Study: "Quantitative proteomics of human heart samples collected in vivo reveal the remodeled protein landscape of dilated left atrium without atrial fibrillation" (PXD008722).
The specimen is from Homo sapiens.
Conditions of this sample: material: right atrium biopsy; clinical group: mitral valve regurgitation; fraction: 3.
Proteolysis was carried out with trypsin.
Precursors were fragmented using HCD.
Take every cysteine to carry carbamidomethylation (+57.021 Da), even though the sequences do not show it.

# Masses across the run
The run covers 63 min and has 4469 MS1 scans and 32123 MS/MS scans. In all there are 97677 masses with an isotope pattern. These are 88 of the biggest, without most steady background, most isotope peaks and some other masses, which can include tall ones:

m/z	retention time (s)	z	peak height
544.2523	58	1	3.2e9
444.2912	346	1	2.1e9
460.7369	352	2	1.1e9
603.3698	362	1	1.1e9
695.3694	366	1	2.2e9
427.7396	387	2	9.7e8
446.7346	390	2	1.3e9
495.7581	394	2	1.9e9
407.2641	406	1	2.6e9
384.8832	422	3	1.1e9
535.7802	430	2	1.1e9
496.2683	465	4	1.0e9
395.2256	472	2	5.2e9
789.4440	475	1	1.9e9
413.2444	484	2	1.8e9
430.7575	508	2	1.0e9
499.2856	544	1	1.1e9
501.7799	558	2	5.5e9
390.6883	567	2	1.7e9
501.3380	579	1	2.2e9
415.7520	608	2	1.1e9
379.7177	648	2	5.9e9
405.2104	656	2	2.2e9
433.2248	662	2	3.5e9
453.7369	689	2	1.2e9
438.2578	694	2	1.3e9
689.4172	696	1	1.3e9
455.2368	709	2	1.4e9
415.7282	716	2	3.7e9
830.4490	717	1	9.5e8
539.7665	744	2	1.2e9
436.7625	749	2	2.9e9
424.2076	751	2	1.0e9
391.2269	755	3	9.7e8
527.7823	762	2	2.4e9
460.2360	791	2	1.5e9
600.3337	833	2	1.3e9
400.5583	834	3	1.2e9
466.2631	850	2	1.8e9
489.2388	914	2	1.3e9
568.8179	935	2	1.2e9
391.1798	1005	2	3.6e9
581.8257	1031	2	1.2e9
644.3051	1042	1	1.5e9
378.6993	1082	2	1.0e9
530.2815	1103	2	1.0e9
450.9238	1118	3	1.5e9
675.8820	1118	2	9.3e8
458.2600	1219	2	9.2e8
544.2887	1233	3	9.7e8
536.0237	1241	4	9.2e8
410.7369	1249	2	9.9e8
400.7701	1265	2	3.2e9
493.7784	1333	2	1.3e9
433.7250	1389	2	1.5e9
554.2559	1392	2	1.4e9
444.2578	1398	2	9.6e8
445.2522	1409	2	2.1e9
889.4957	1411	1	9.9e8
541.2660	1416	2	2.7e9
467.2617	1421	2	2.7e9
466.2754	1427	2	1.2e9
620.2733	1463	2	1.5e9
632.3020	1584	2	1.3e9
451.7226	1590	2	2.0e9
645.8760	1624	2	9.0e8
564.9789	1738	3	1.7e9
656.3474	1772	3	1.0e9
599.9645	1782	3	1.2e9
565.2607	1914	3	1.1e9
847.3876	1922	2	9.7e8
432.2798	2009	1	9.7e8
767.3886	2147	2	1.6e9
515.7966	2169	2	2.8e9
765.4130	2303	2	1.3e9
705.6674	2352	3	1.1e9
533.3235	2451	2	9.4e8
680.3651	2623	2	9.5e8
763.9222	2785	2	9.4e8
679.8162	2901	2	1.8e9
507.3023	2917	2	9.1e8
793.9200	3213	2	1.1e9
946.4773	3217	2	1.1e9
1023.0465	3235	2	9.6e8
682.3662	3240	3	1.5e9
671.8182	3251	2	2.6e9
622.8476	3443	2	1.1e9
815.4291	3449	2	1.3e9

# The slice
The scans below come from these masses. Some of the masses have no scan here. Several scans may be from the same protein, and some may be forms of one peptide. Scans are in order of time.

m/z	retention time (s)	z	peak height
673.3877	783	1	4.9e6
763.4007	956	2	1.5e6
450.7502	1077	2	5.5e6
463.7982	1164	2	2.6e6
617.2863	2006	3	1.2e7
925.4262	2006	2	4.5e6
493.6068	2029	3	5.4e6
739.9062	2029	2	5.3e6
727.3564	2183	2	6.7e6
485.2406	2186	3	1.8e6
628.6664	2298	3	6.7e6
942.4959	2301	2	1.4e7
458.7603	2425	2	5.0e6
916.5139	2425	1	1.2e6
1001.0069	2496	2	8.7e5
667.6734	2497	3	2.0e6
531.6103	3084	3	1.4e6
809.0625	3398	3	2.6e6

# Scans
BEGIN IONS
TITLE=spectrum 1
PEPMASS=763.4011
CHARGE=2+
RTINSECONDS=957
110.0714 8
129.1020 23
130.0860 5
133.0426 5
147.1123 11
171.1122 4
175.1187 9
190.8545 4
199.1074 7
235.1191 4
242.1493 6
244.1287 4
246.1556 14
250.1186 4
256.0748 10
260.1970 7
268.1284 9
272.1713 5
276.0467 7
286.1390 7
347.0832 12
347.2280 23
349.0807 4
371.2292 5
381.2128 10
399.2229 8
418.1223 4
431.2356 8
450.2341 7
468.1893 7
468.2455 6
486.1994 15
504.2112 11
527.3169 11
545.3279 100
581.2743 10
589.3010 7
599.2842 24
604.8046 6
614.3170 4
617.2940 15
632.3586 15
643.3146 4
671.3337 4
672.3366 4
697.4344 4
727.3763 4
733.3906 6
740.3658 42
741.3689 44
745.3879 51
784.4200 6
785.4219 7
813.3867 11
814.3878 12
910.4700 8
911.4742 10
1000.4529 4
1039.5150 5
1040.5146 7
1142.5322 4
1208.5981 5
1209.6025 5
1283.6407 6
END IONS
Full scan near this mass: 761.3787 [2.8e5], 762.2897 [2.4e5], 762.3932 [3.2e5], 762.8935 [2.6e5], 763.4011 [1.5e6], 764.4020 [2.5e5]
Annotated peaks: none made
Putative peptide: unknown

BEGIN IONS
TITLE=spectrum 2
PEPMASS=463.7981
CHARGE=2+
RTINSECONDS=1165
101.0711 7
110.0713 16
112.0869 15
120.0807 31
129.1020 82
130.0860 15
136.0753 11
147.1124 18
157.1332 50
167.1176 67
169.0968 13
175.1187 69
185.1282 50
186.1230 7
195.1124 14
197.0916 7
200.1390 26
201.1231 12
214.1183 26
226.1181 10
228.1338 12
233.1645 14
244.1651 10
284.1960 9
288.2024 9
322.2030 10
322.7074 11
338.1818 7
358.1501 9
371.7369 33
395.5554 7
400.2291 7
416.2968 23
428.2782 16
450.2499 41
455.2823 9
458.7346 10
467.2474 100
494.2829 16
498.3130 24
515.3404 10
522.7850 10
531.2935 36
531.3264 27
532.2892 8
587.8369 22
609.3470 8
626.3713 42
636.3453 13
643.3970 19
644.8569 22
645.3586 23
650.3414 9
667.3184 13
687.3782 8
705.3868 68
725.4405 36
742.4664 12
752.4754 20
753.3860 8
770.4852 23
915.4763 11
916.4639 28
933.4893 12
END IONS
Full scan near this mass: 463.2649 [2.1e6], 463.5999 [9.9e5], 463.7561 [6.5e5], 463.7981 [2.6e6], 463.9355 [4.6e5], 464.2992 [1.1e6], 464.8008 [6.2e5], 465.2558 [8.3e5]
Annotated peaks: y1 +R (175.1187), y4 +ALR (515.3404), y5 +Q (643.3970), y5^2 (322.2030), y6 +V (742.4664), y6^2 (371.7369), y7^2 +L (428.2782), b2 +AL (185.1282), b3 +V (284.1960), b7 (752.4754), y4-NH3 (498.3130), y5-NH3 (626.3713), y6-NH3 (725.4405), b2-H2O (167.1176), a2 (157.1332), prec-NH3^2 (455.2823), immonium Q (101.0711), immonium R-NH3 (112.0869)
Putative peptide: ALVQALRR
Posterior probability: 98%
Protein: Calcium-independent phospholipase A2-gamma (PNPLA8, Q9NP80)

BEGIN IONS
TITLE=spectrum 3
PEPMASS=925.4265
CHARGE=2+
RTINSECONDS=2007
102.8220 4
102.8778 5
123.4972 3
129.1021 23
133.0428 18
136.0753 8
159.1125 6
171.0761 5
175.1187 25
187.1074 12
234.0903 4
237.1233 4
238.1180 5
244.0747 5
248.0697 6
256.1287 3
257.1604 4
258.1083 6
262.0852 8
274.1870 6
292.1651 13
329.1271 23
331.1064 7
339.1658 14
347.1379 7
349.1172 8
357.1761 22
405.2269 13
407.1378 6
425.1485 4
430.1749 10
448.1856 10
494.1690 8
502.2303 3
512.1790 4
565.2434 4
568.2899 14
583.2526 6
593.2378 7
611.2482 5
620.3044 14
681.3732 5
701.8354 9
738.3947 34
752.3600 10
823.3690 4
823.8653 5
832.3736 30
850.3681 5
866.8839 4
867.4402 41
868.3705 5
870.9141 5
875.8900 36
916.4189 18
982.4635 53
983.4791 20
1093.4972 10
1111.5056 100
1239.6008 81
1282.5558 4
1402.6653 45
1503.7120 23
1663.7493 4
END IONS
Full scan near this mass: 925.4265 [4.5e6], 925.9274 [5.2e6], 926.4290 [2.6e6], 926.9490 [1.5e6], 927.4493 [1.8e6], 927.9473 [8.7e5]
Annotated peaks: y1 +R (175.1187), y2 +V (274.1870), y3 +M (405.2269), y4 +Y (568.2899), y5 +L (681.3732), y6 +G (738.3947), y7 +E (867.4402), y8 +D (982.4635), y9 +E (1111.5056), y10 +K (1239.6008), y10^2 (620.3044), y11 +Y (1402.6653), y11^2 (701.8354), y12 +T (1503.7120), y12^2 (752.3600), y13 +C (1663.7493), y13^2 (832.3736), y14^2 +S (875.8900), b2 +VS (187.1074), b3 +C (347.1379), b4 +T (448.1856), b5 +Y (611.2482), b11 (1282.5558), y2-NH3 (257.1604), y9-H2O (1093.4972), y13-H2O^2 (823.3690), y13-NH3^2 (823.8653), y14-H2O^2 (866.8839), b3-H2O (329.1271), b4-H2O (430.1749), b5-H2O (593.2378), b7-H2O (850.3681), a2 (159.1125), a5 (583.2526), prec-H2O^2 (916.4189), int CT-CO (234.0903), int CT-H2O (244.0747), int SC (248.0697), int CT (262.0852), int YK (292.1651), int SCT-H2O (331.1064), int SCT (349.1172), int CTY-H2O (407.1378), int CTY (425.1485), int SCTY (512.1790), immonium C(cam) (133.0428), immonium Y (136.0753)
Putative peptide: VSCTYKEDEGLYMVR
Posterior probability: 99%
Protein: Myomesin-3 (MYOM3, Q5VTT5)

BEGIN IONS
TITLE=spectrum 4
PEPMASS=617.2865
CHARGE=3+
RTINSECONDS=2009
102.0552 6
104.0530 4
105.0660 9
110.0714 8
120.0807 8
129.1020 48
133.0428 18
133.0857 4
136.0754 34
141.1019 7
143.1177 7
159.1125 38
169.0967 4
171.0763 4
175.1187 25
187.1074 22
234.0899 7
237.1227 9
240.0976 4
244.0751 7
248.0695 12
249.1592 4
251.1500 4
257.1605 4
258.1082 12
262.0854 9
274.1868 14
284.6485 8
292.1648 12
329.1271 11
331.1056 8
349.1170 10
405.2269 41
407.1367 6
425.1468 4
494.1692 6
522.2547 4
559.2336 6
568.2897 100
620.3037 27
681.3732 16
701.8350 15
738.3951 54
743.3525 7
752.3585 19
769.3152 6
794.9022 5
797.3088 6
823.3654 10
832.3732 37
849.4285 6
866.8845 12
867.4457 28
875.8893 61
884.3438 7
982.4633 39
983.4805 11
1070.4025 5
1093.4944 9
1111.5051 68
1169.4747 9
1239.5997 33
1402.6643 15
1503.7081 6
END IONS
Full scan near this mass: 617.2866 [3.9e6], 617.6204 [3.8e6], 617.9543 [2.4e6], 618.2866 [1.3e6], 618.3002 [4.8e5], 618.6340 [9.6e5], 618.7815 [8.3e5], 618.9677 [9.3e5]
The same neutral mass as scan 3, at another charge and at about the same time. Shared peaks include scan 3's y10, y10^2, y11, y11^2, y12, y12^2, y13^2 and y14^2.
Annotated peaks: y1 +R (175.1187), y2 +V (274.1868), y3 +M (405.2269), y4 +Y (568.2897), y4^2 (284.6485), y5 +L (681.3732), y6 +G (738.3951), y8 +DE (982.4633), y9 +E (1111.5051), y10 +K (1239.5997), y10^2 (620.3037), y11 +Y (1402.6643), y11^2 (701.8350), y12 +T (1503.7081), y12^2 (752.3585), y13^2 +C (832.3732), y14^2 +S (875.8893), b2 +VS (187.1074), b10 (1169.4747), y2-NH3 (257.1605), y7-H2O (849.4285), y9-H2O (1093.4944), y12-H2O^2 (743.3525), y13-H2O^2 (823.3654), y14-H2O^2 (866.8845), b2-H2O (169.0967), b3-H2O (329.1271), a2 (159.1125), int CT-CO (234.0899), int CT-H2O (244.0751), int SC (248.0695), int CT (262.0854), int YK (292.1648), int SCT-H2O (331.1056), int SCT (349.1170), int CTY-H2O (407.1367), int CTY (425.1468), int TYKE (522.2547), immonium E (102.0552), immonium M (104.0530), immonium C(cam) (133.0428), immonium Y (136.0754)
Putative peptide: VSCTYKEDEGLYMVR
Posterior probability: 99%
Protein: Myomesin-3 (MYOM3, Q5VTT5)

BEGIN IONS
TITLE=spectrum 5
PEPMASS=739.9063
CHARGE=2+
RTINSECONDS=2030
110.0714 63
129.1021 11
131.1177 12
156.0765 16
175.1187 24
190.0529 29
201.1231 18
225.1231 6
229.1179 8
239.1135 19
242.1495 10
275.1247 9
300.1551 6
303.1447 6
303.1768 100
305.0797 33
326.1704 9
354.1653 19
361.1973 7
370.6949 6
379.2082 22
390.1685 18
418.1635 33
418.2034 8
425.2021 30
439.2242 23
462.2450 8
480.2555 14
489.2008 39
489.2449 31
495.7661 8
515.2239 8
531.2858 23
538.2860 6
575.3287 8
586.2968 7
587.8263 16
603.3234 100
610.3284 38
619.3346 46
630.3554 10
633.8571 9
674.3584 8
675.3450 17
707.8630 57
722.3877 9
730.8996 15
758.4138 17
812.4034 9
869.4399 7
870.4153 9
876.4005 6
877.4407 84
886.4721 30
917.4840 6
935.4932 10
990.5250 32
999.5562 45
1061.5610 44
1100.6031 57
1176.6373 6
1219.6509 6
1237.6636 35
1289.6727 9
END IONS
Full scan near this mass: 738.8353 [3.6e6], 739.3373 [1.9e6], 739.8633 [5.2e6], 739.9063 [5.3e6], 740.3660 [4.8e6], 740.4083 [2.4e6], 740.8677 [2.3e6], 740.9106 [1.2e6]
Annotated peaks: y1 +R (175.1187), y2 +Q (303.1768), y3 +D (418.2034), y4 +L (531.2858), y5 +V (630.3554), y6 +Q (758.4138), y7 +Q (886.4721), y8 +L (999.5562), y9 +T (1100.6031), y10 +H (1237.6636), y10^2 (619.3346), b2 +LQ (242.1495), b3 +H (379.2082), b4 +T (480.2555), b10 (1176.6373), y7-NH3 (869.4399), y10-H2O (1219.6509), y10-H2O^2 (610.3284), y11-H2O^2 (674.3584), b2-NH3 (225.1231), b4-H2O (462.2450), b5-H2O (575.3287), prec-H2O^2 (730.8996), int LD-CO (201.1231), int LD (229.1179), int HT (239.1135), immonium H (110.0714)
Putative peptide: LQHTLQQVLDQR
Posterior probability: 99%
Protein: DNA fragmentation factor subunit alpha (DFFA, O00273)

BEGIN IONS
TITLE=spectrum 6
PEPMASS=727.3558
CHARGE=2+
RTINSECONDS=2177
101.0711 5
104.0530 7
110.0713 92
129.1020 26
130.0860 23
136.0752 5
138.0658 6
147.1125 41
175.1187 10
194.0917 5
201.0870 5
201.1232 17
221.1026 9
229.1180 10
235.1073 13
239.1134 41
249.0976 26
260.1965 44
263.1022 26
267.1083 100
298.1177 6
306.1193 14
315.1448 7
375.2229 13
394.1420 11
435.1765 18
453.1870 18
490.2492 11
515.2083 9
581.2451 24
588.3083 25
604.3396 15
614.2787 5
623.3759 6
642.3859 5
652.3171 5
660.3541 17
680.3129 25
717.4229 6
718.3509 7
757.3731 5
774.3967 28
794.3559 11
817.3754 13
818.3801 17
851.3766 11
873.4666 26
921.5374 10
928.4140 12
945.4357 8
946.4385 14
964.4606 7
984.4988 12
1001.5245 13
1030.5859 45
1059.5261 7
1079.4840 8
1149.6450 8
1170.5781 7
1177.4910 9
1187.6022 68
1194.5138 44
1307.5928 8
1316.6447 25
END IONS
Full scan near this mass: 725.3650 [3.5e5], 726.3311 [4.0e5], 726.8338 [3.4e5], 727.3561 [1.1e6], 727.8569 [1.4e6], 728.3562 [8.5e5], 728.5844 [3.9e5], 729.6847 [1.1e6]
Annotated peaks: y1 +K (147.1125), y2 +I (260.1965), y3 +D (375.2229), y4 +D (490.2492), y6 +GL (660.3541), y7 +N (774.3967), y8 +V (873.4666), y9 +Q (1001.5245), y10 +W (1187.6022), y11 +E (1316.6447), b2 +HE (267.1083), b3 +W (453.1870), b4 +Q (581.2451), b5 +V (680.3129), b6 +N (794.3559), b7 +G (851.3766), b8 +L (964.4606), b9 +D (1079.4840), b10 +D (1194.5138), b11 +I (1307.5928), y1-H2O (129.1020), y1-NH3 (130.0860), y7-NH3 (757.3731), y9-NH3 (984.4988), y10-NH3 (1170.5781), b2-H2O (249.0976), b3-H2O (435.1765), b10-NH3 (1177.4910), a2 (239.1134), a5 (652.3171), prec-H2O^2 (718.3509), int LD-CO (201.1232), int LD (229.1180), int WQ (315.1448), immonium Q (101.0711), immonium H (110.0713)
Putative peptide: HEWQVNGLDDIK
Posterior probability: 99%
Protein: Cofilin-2 (CFL2, Q9Y281)

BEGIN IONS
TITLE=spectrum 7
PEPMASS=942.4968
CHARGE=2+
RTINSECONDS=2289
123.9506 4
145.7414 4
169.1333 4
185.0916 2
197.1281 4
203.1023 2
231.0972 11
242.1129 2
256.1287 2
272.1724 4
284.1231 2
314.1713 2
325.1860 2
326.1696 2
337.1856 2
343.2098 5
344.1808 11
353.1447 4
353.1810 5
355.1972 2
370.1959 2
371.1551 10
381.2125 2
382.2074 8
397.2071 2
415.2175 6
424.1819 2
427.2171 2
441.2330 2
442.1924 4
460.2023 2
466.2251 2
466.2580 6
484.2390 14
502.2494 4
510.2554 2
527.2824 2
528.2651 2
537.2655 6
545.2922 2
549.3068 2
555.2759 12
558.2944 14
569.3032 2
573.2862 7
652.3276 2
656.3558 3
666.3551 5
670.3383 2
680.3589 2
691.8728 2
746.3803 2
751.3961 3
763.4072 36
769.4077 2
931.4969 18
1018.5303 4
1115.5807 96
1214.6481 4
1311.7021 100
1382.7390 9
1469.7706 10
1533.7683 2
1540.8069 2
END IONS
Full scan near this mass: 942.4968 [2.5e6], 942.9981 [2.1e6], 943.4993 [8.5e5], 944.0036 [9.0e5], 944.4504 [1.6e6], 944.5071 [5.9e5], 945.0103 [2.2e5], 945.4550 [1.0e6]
Annotated peaks: y2 +PR (272.1724), y3 +A (343.2098), y5 +PE (569.3032), y6 +P (666.3551), y7 +P (763.4072), y9 +PA (931.4969), y10 +S (1018.5303), y11 +P (1115.5807), y11^2 (558.2944), y12 +V (1214.6481), y13 +P (1311.7021), y13^2 (656.3558), y14 +A (1382.7390), y14^2 (691.8728), y15 +S (1469.7706), y16 +A (1540.8069), b2 +TE (231.0972), b3 +L (344.1808), b4 +A (415.2175), b5 +S (502.2494), b6 +A (573.2862), b7 +P (670.3383), b8 +V (769.4077), y7-NH3 (746.3803), b3-H2O (326.1696), b4-H2O (397.2071), b5-H2O (484.2390), b6-H2O (555.2759), b7-H2O (652.3276), b8-H2O (751.3961), a2 (203.1023), a6 (545.2922), int PV-CO (169.1333), int PS (185.0916), int PV (197.1281), int SAP (256.1287), int ELA (314.1713), int PSPA (353.1810), int SAPV (355.1972), int PVPS (381.2125)
Putative peptide: TELASAPVPSPAPPPEAPR
Posterior probability: 99%
Protein: Synaptopodin 2-like protein (SYNPO2L, Q9H987)

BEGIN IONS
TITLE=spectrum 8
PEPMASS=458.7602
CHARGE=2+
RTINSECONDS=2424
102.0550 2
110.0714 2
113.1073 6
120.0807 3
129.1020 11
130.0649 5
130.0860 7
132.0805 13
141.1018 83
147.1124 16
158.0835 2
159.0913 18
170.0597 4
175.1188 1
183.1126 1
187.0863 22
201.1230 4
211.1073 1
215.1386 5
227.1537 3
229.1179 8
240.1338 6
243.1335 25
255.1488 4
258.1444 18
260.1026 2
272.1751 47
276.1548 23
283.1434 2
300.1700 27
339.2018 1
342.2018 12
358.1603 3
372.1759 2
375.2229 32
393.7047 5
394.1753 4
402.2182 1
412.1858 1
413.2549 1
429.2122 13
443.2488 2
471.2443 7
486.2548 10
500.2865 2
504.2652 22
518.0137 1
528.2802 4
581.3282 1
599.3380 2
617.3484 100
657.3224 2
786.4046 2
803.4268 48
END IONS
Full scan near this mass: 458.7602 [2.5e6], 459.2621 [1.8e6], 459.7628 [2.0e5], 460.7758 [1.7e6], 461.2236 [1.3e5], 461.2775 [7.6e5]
Annotated peaks: y1 +K (147.1124), y2 +E (276.1548), y3 +V (375.2229), y4 +E (504.2652), y5 +L (617.3484), y6 +W (803.4268), y6^2 (402.2182), b2 +LW (300.1700), b3 +L (413.2549), y1-H2O (129.1020), y1-NH3 (130.0860), y2-H2O (258.1444), y4-H2O (486.2548), y5-H2O (599.3380), y6-NH3 (786.4046), y6-NH3^2 (393.7047), a2 (272.1751), int EV-CO (201.1230), int EV-H2O (211.1073), int LE-CO (215.1386), int EV (229.1179), int LE (243.1335), int LEV (342.2018), int EVE (358.1603), int WLE (429.2122), int LEVE (471.2443), int WLEV (528.2802), immonium E (102.0550), immonium W (159.0913)
Putative peptide: LWLEVEK
Posterior probability: 99%
Protein: Myomesin-3 (MYOM3, Q5VTT5)

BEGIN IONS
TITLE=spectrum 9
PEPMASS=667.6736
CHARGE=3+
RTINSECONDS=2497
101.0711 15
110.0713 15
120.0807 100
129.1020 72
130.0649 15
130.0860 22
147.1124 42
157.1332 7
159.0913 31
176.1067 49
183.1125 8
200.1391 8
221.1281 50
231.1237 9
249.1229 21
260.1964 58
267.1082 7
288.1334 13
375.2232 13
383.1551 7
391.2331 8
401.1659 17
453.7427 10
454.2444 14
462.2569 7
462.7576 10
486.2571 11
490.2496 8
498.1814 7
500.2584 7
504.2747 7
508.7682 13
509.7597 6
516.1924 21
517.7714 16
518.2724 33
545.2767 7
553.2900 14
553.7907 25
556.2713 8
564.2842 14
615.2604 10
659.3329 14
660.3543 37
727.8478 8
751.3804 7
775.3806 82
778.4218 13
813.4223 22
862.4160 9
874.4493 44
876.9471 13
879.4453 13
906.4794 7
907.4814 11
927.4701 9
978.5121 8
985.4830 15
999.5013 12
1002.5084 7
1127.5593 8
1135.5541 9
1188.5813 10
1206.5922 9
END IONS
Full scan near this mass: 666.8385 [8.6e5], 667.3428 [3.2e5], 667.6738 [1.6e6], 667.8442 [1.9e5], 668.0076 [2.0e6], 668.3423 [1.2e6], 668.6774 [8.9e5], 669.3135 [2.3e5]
Against scan 6, the neutral mass is about 547.30 Da heavier. Recurring here: that scan's y1, y2, y3, y4 and y6.
Annotated peaks: y1 +K (147.1124), y2 +I (260.1964), y3 +D (375.2232), y4 +D (490.2496), y6 +GL (660.3543), y7 +N(deam) (775.3806), y8 +V (874.4493), y9 +Q (1002.5084), y10 +W (1188.5813), y12^2 +HE (727.8478), y15^2 +GIK (876.9471), y16^2 +T (927.4701), b2 +FT (249.1229), b7 (813.4223), b8 +W (999.5013), b8^2 (500.2584), b9 +Q (1127.5593), b9^2 (564.2842), y1-H2O (129.1020), y1-NH3 (130.0860), y9-NH3 (985.4830), b3-H2O (288.1334), a2 (221.1281), int HE (267.1082), int N(deam)GLD (401.1659), immonium Q (101.0711), immonium H (110.0713), immonium F (120.0807), immonium W (159.0913)
Putative peptide: FTGIKHEWQVN(deam)GLDDIK
Posterior probability: 99%
Protein: Cofilin-2 (CFL2, Q9Y281)

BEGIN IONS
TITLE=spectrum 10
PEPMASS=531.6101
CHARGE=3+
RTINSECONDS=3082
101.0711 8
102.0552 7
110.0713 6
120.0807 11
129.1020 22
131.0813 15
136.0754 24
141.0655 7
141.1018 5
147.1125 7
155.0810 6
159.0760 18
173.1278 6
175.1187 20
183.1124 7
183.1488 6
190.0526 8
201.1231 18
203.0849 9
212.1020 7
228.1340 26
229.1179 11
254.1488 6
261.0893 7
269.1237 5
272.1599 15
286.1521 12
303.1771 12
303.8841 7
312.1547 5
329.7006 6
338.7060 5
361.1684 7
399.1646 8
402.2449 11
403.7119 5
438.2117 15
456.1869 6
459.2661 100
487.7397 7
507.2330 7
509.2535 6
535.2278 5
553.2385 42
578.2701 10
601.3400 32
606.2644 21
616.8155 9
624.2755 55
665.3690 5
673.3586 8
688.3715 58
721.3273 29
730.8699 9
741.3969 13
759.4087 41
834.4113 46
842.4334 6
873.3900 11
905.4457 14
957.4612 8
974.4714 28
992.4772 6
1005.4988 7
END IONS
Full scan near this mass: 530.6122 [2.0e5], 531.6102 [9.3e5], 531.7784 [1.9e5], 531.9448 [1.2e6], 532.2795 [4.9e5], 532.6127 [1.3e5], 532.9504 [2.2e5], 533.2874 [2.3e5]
Annotated peaks: y1 +R (175.1187), y2 +Q (303.1771), y3 +V (402.2449), y4 +G (459.2661), y6 +AA (601.3400), y7 +S (688.3715), y8 +A (759.4087), b5 (509.2535), b6 +D (624.2755), b7 +P (721.3273), b8 +L (834.4113), b9 +A (905.4457), b10 +S (992.4772), y2-NH3 (286.1521), y8-H2O (741.3969), b6-H2O (606.2644), b10-H2O (974.4714), a2 (141.1018), int AS-CO (131.0813), int AS-H2O (141.0655), int PG (155.0810), int AS (159.0760), int VQ (228.1340), int LAS-H2O (254.1488), int LAS (272.1599), int PWD (399.1646), int PGPW (438.2117), int GPWD (456.1869), int PGPWD (553.2385), immonium Q (101.0711)
Putative peptide: APGPWDPLASAAGVQR
Posterior probability: 98%
Protein: Isoform C of DnaJ homolog subfamily B member 6 (DNAJB6, O75190-3)

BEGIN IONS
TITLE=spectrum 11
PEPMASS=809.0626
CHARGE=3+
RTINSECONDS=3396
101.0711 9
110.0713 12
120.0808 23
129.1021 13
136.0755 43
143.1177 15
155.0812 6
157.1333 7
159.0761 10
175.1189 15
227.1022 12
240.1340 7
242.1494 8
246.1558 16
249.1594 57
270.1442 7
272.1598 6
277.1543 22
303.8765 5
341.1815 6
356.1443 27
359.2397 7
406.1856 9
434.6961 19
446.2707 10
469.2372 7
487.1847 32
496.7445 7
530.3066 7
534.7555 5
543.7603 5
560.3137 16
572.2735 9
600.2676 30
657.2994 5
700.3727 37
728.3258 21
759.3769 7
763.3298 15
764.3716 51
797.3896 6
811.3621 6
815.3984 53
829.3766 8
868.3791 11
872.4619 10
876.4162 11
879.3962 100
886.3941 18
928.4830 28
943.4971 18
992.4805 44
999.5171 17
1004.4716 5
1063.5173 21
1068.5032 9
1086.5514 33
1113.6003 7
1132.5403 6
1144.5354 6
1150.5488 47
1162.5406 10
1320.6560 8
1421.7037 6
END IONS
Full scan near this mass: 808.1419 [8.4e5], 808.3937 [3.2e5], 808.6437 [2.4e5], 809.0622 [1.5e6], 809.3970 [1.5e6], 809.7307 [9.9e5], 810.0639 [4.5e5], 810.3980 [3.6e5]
Annotated peaks: y1 +R (175.1189), y2 +A (246.1558), y3 +I (359.2397), y4 +S (446.2707), y5 +N (560.3137), y7 +GM(ox) (764.3716), y8 +D (879.3962), y9 +I (992.4805), y9^2 (496.7445), y10 +A (1063.5173), y11 +S (1150.5488), y13 +GI (1320.6560), y14 +T (1421.7037), b2 +IY (277.1543), b6 (763.3298), b7 +I (876.4162), b8 +Q (1004.4716), b10 +TG (1162.5406), y7-CH4SO (700.3727), y8-CH4SO (815.3984), y9-CH4SO (928.4830), y10-CH4SO (999.5171), y11-CH4SO (1086.5514), y11-H2O (1132.5403), b10-H2O (1144.5354), a2 (249.1594), int TG (159.0761), int PE (227.1022), int IQ (242.1494), int TGI (272.1598), int PEE (356.1443), int PEEM (487.1847), int PEEMI (600.2676), int PEEMIQ (728.3258), immonium Q (101.0711), immonium Y (136.0755)
Putative peptide: IYPEEMIQTGISAIDGM(ox)NSIAR
Posterior probability: 99%
Protein: V-type proton ATPase subunit B, brain isoform (ATP6V1B2, P21281)

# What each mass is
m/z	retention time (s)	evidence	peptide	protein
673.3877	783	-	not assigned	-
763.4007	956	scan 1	not assigned	-
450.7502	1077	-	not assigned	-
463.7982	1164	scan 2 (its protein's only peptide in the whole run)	ALVQALRR	PNPLA8 (rests on one peptide)
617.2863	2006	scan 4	VSCTYKEDEGLYMVR	MYOM3
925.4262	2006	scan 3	VSCTYKEDEGLYMVR	MYOM3
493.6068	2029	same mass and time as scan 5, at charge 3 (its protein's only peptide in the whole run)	LQHTLQQVLDQR	DFFA (rests on one peptide)
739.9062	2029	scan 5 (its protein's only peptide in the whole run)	LQHTLQQVLDQR	DFFA (rests on one peptide)
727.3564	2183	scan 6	HEWQVNGLDDIK	CFL2
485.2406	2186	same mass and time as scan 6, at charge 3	HEWQVNGLDDIK	CFL2
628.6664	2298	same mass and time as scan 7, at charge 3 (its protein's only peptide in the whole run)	TELASAPVPSPAPPPEAPR	SYNPO2L (rests on one peptide)
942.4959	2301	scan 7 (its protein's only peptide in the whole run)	TELASAPVPSPAPPPEAPR	SYNPO2L (rests on one peptide)
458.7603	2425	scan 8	LWLEVEK	MYOM3
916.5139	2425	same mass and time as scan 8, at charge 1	LWLEVEK	MYOM3
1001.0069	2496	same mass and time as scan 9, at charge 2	FTGIKHEWQVN(deam)GLDDIK	CFL2
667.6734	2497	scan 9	FTGIKHEWQVN(deam)GLDDIK	CFL2
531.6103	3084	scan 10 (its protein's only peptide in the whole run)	APGPWDPLASAAGVQR	DNAJB6 (rests on one peptide)
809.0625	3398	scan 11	IYPEEMIQTGISAIDGM(ox)NSIAR	ATP6V1B2

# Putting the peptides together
- Scans 3, 4 and 8: 2 peptides of Myomesin-3 (MYOM3, Q5VTT5). These scans cover residues 332-346 and 1024-1030 of its 1437 residues.
- Scans 6 and 9: 2 peptides of Cofilin-2 (CFL2, Q9Y281). These scans cover residues 128-144 of its 166 residues.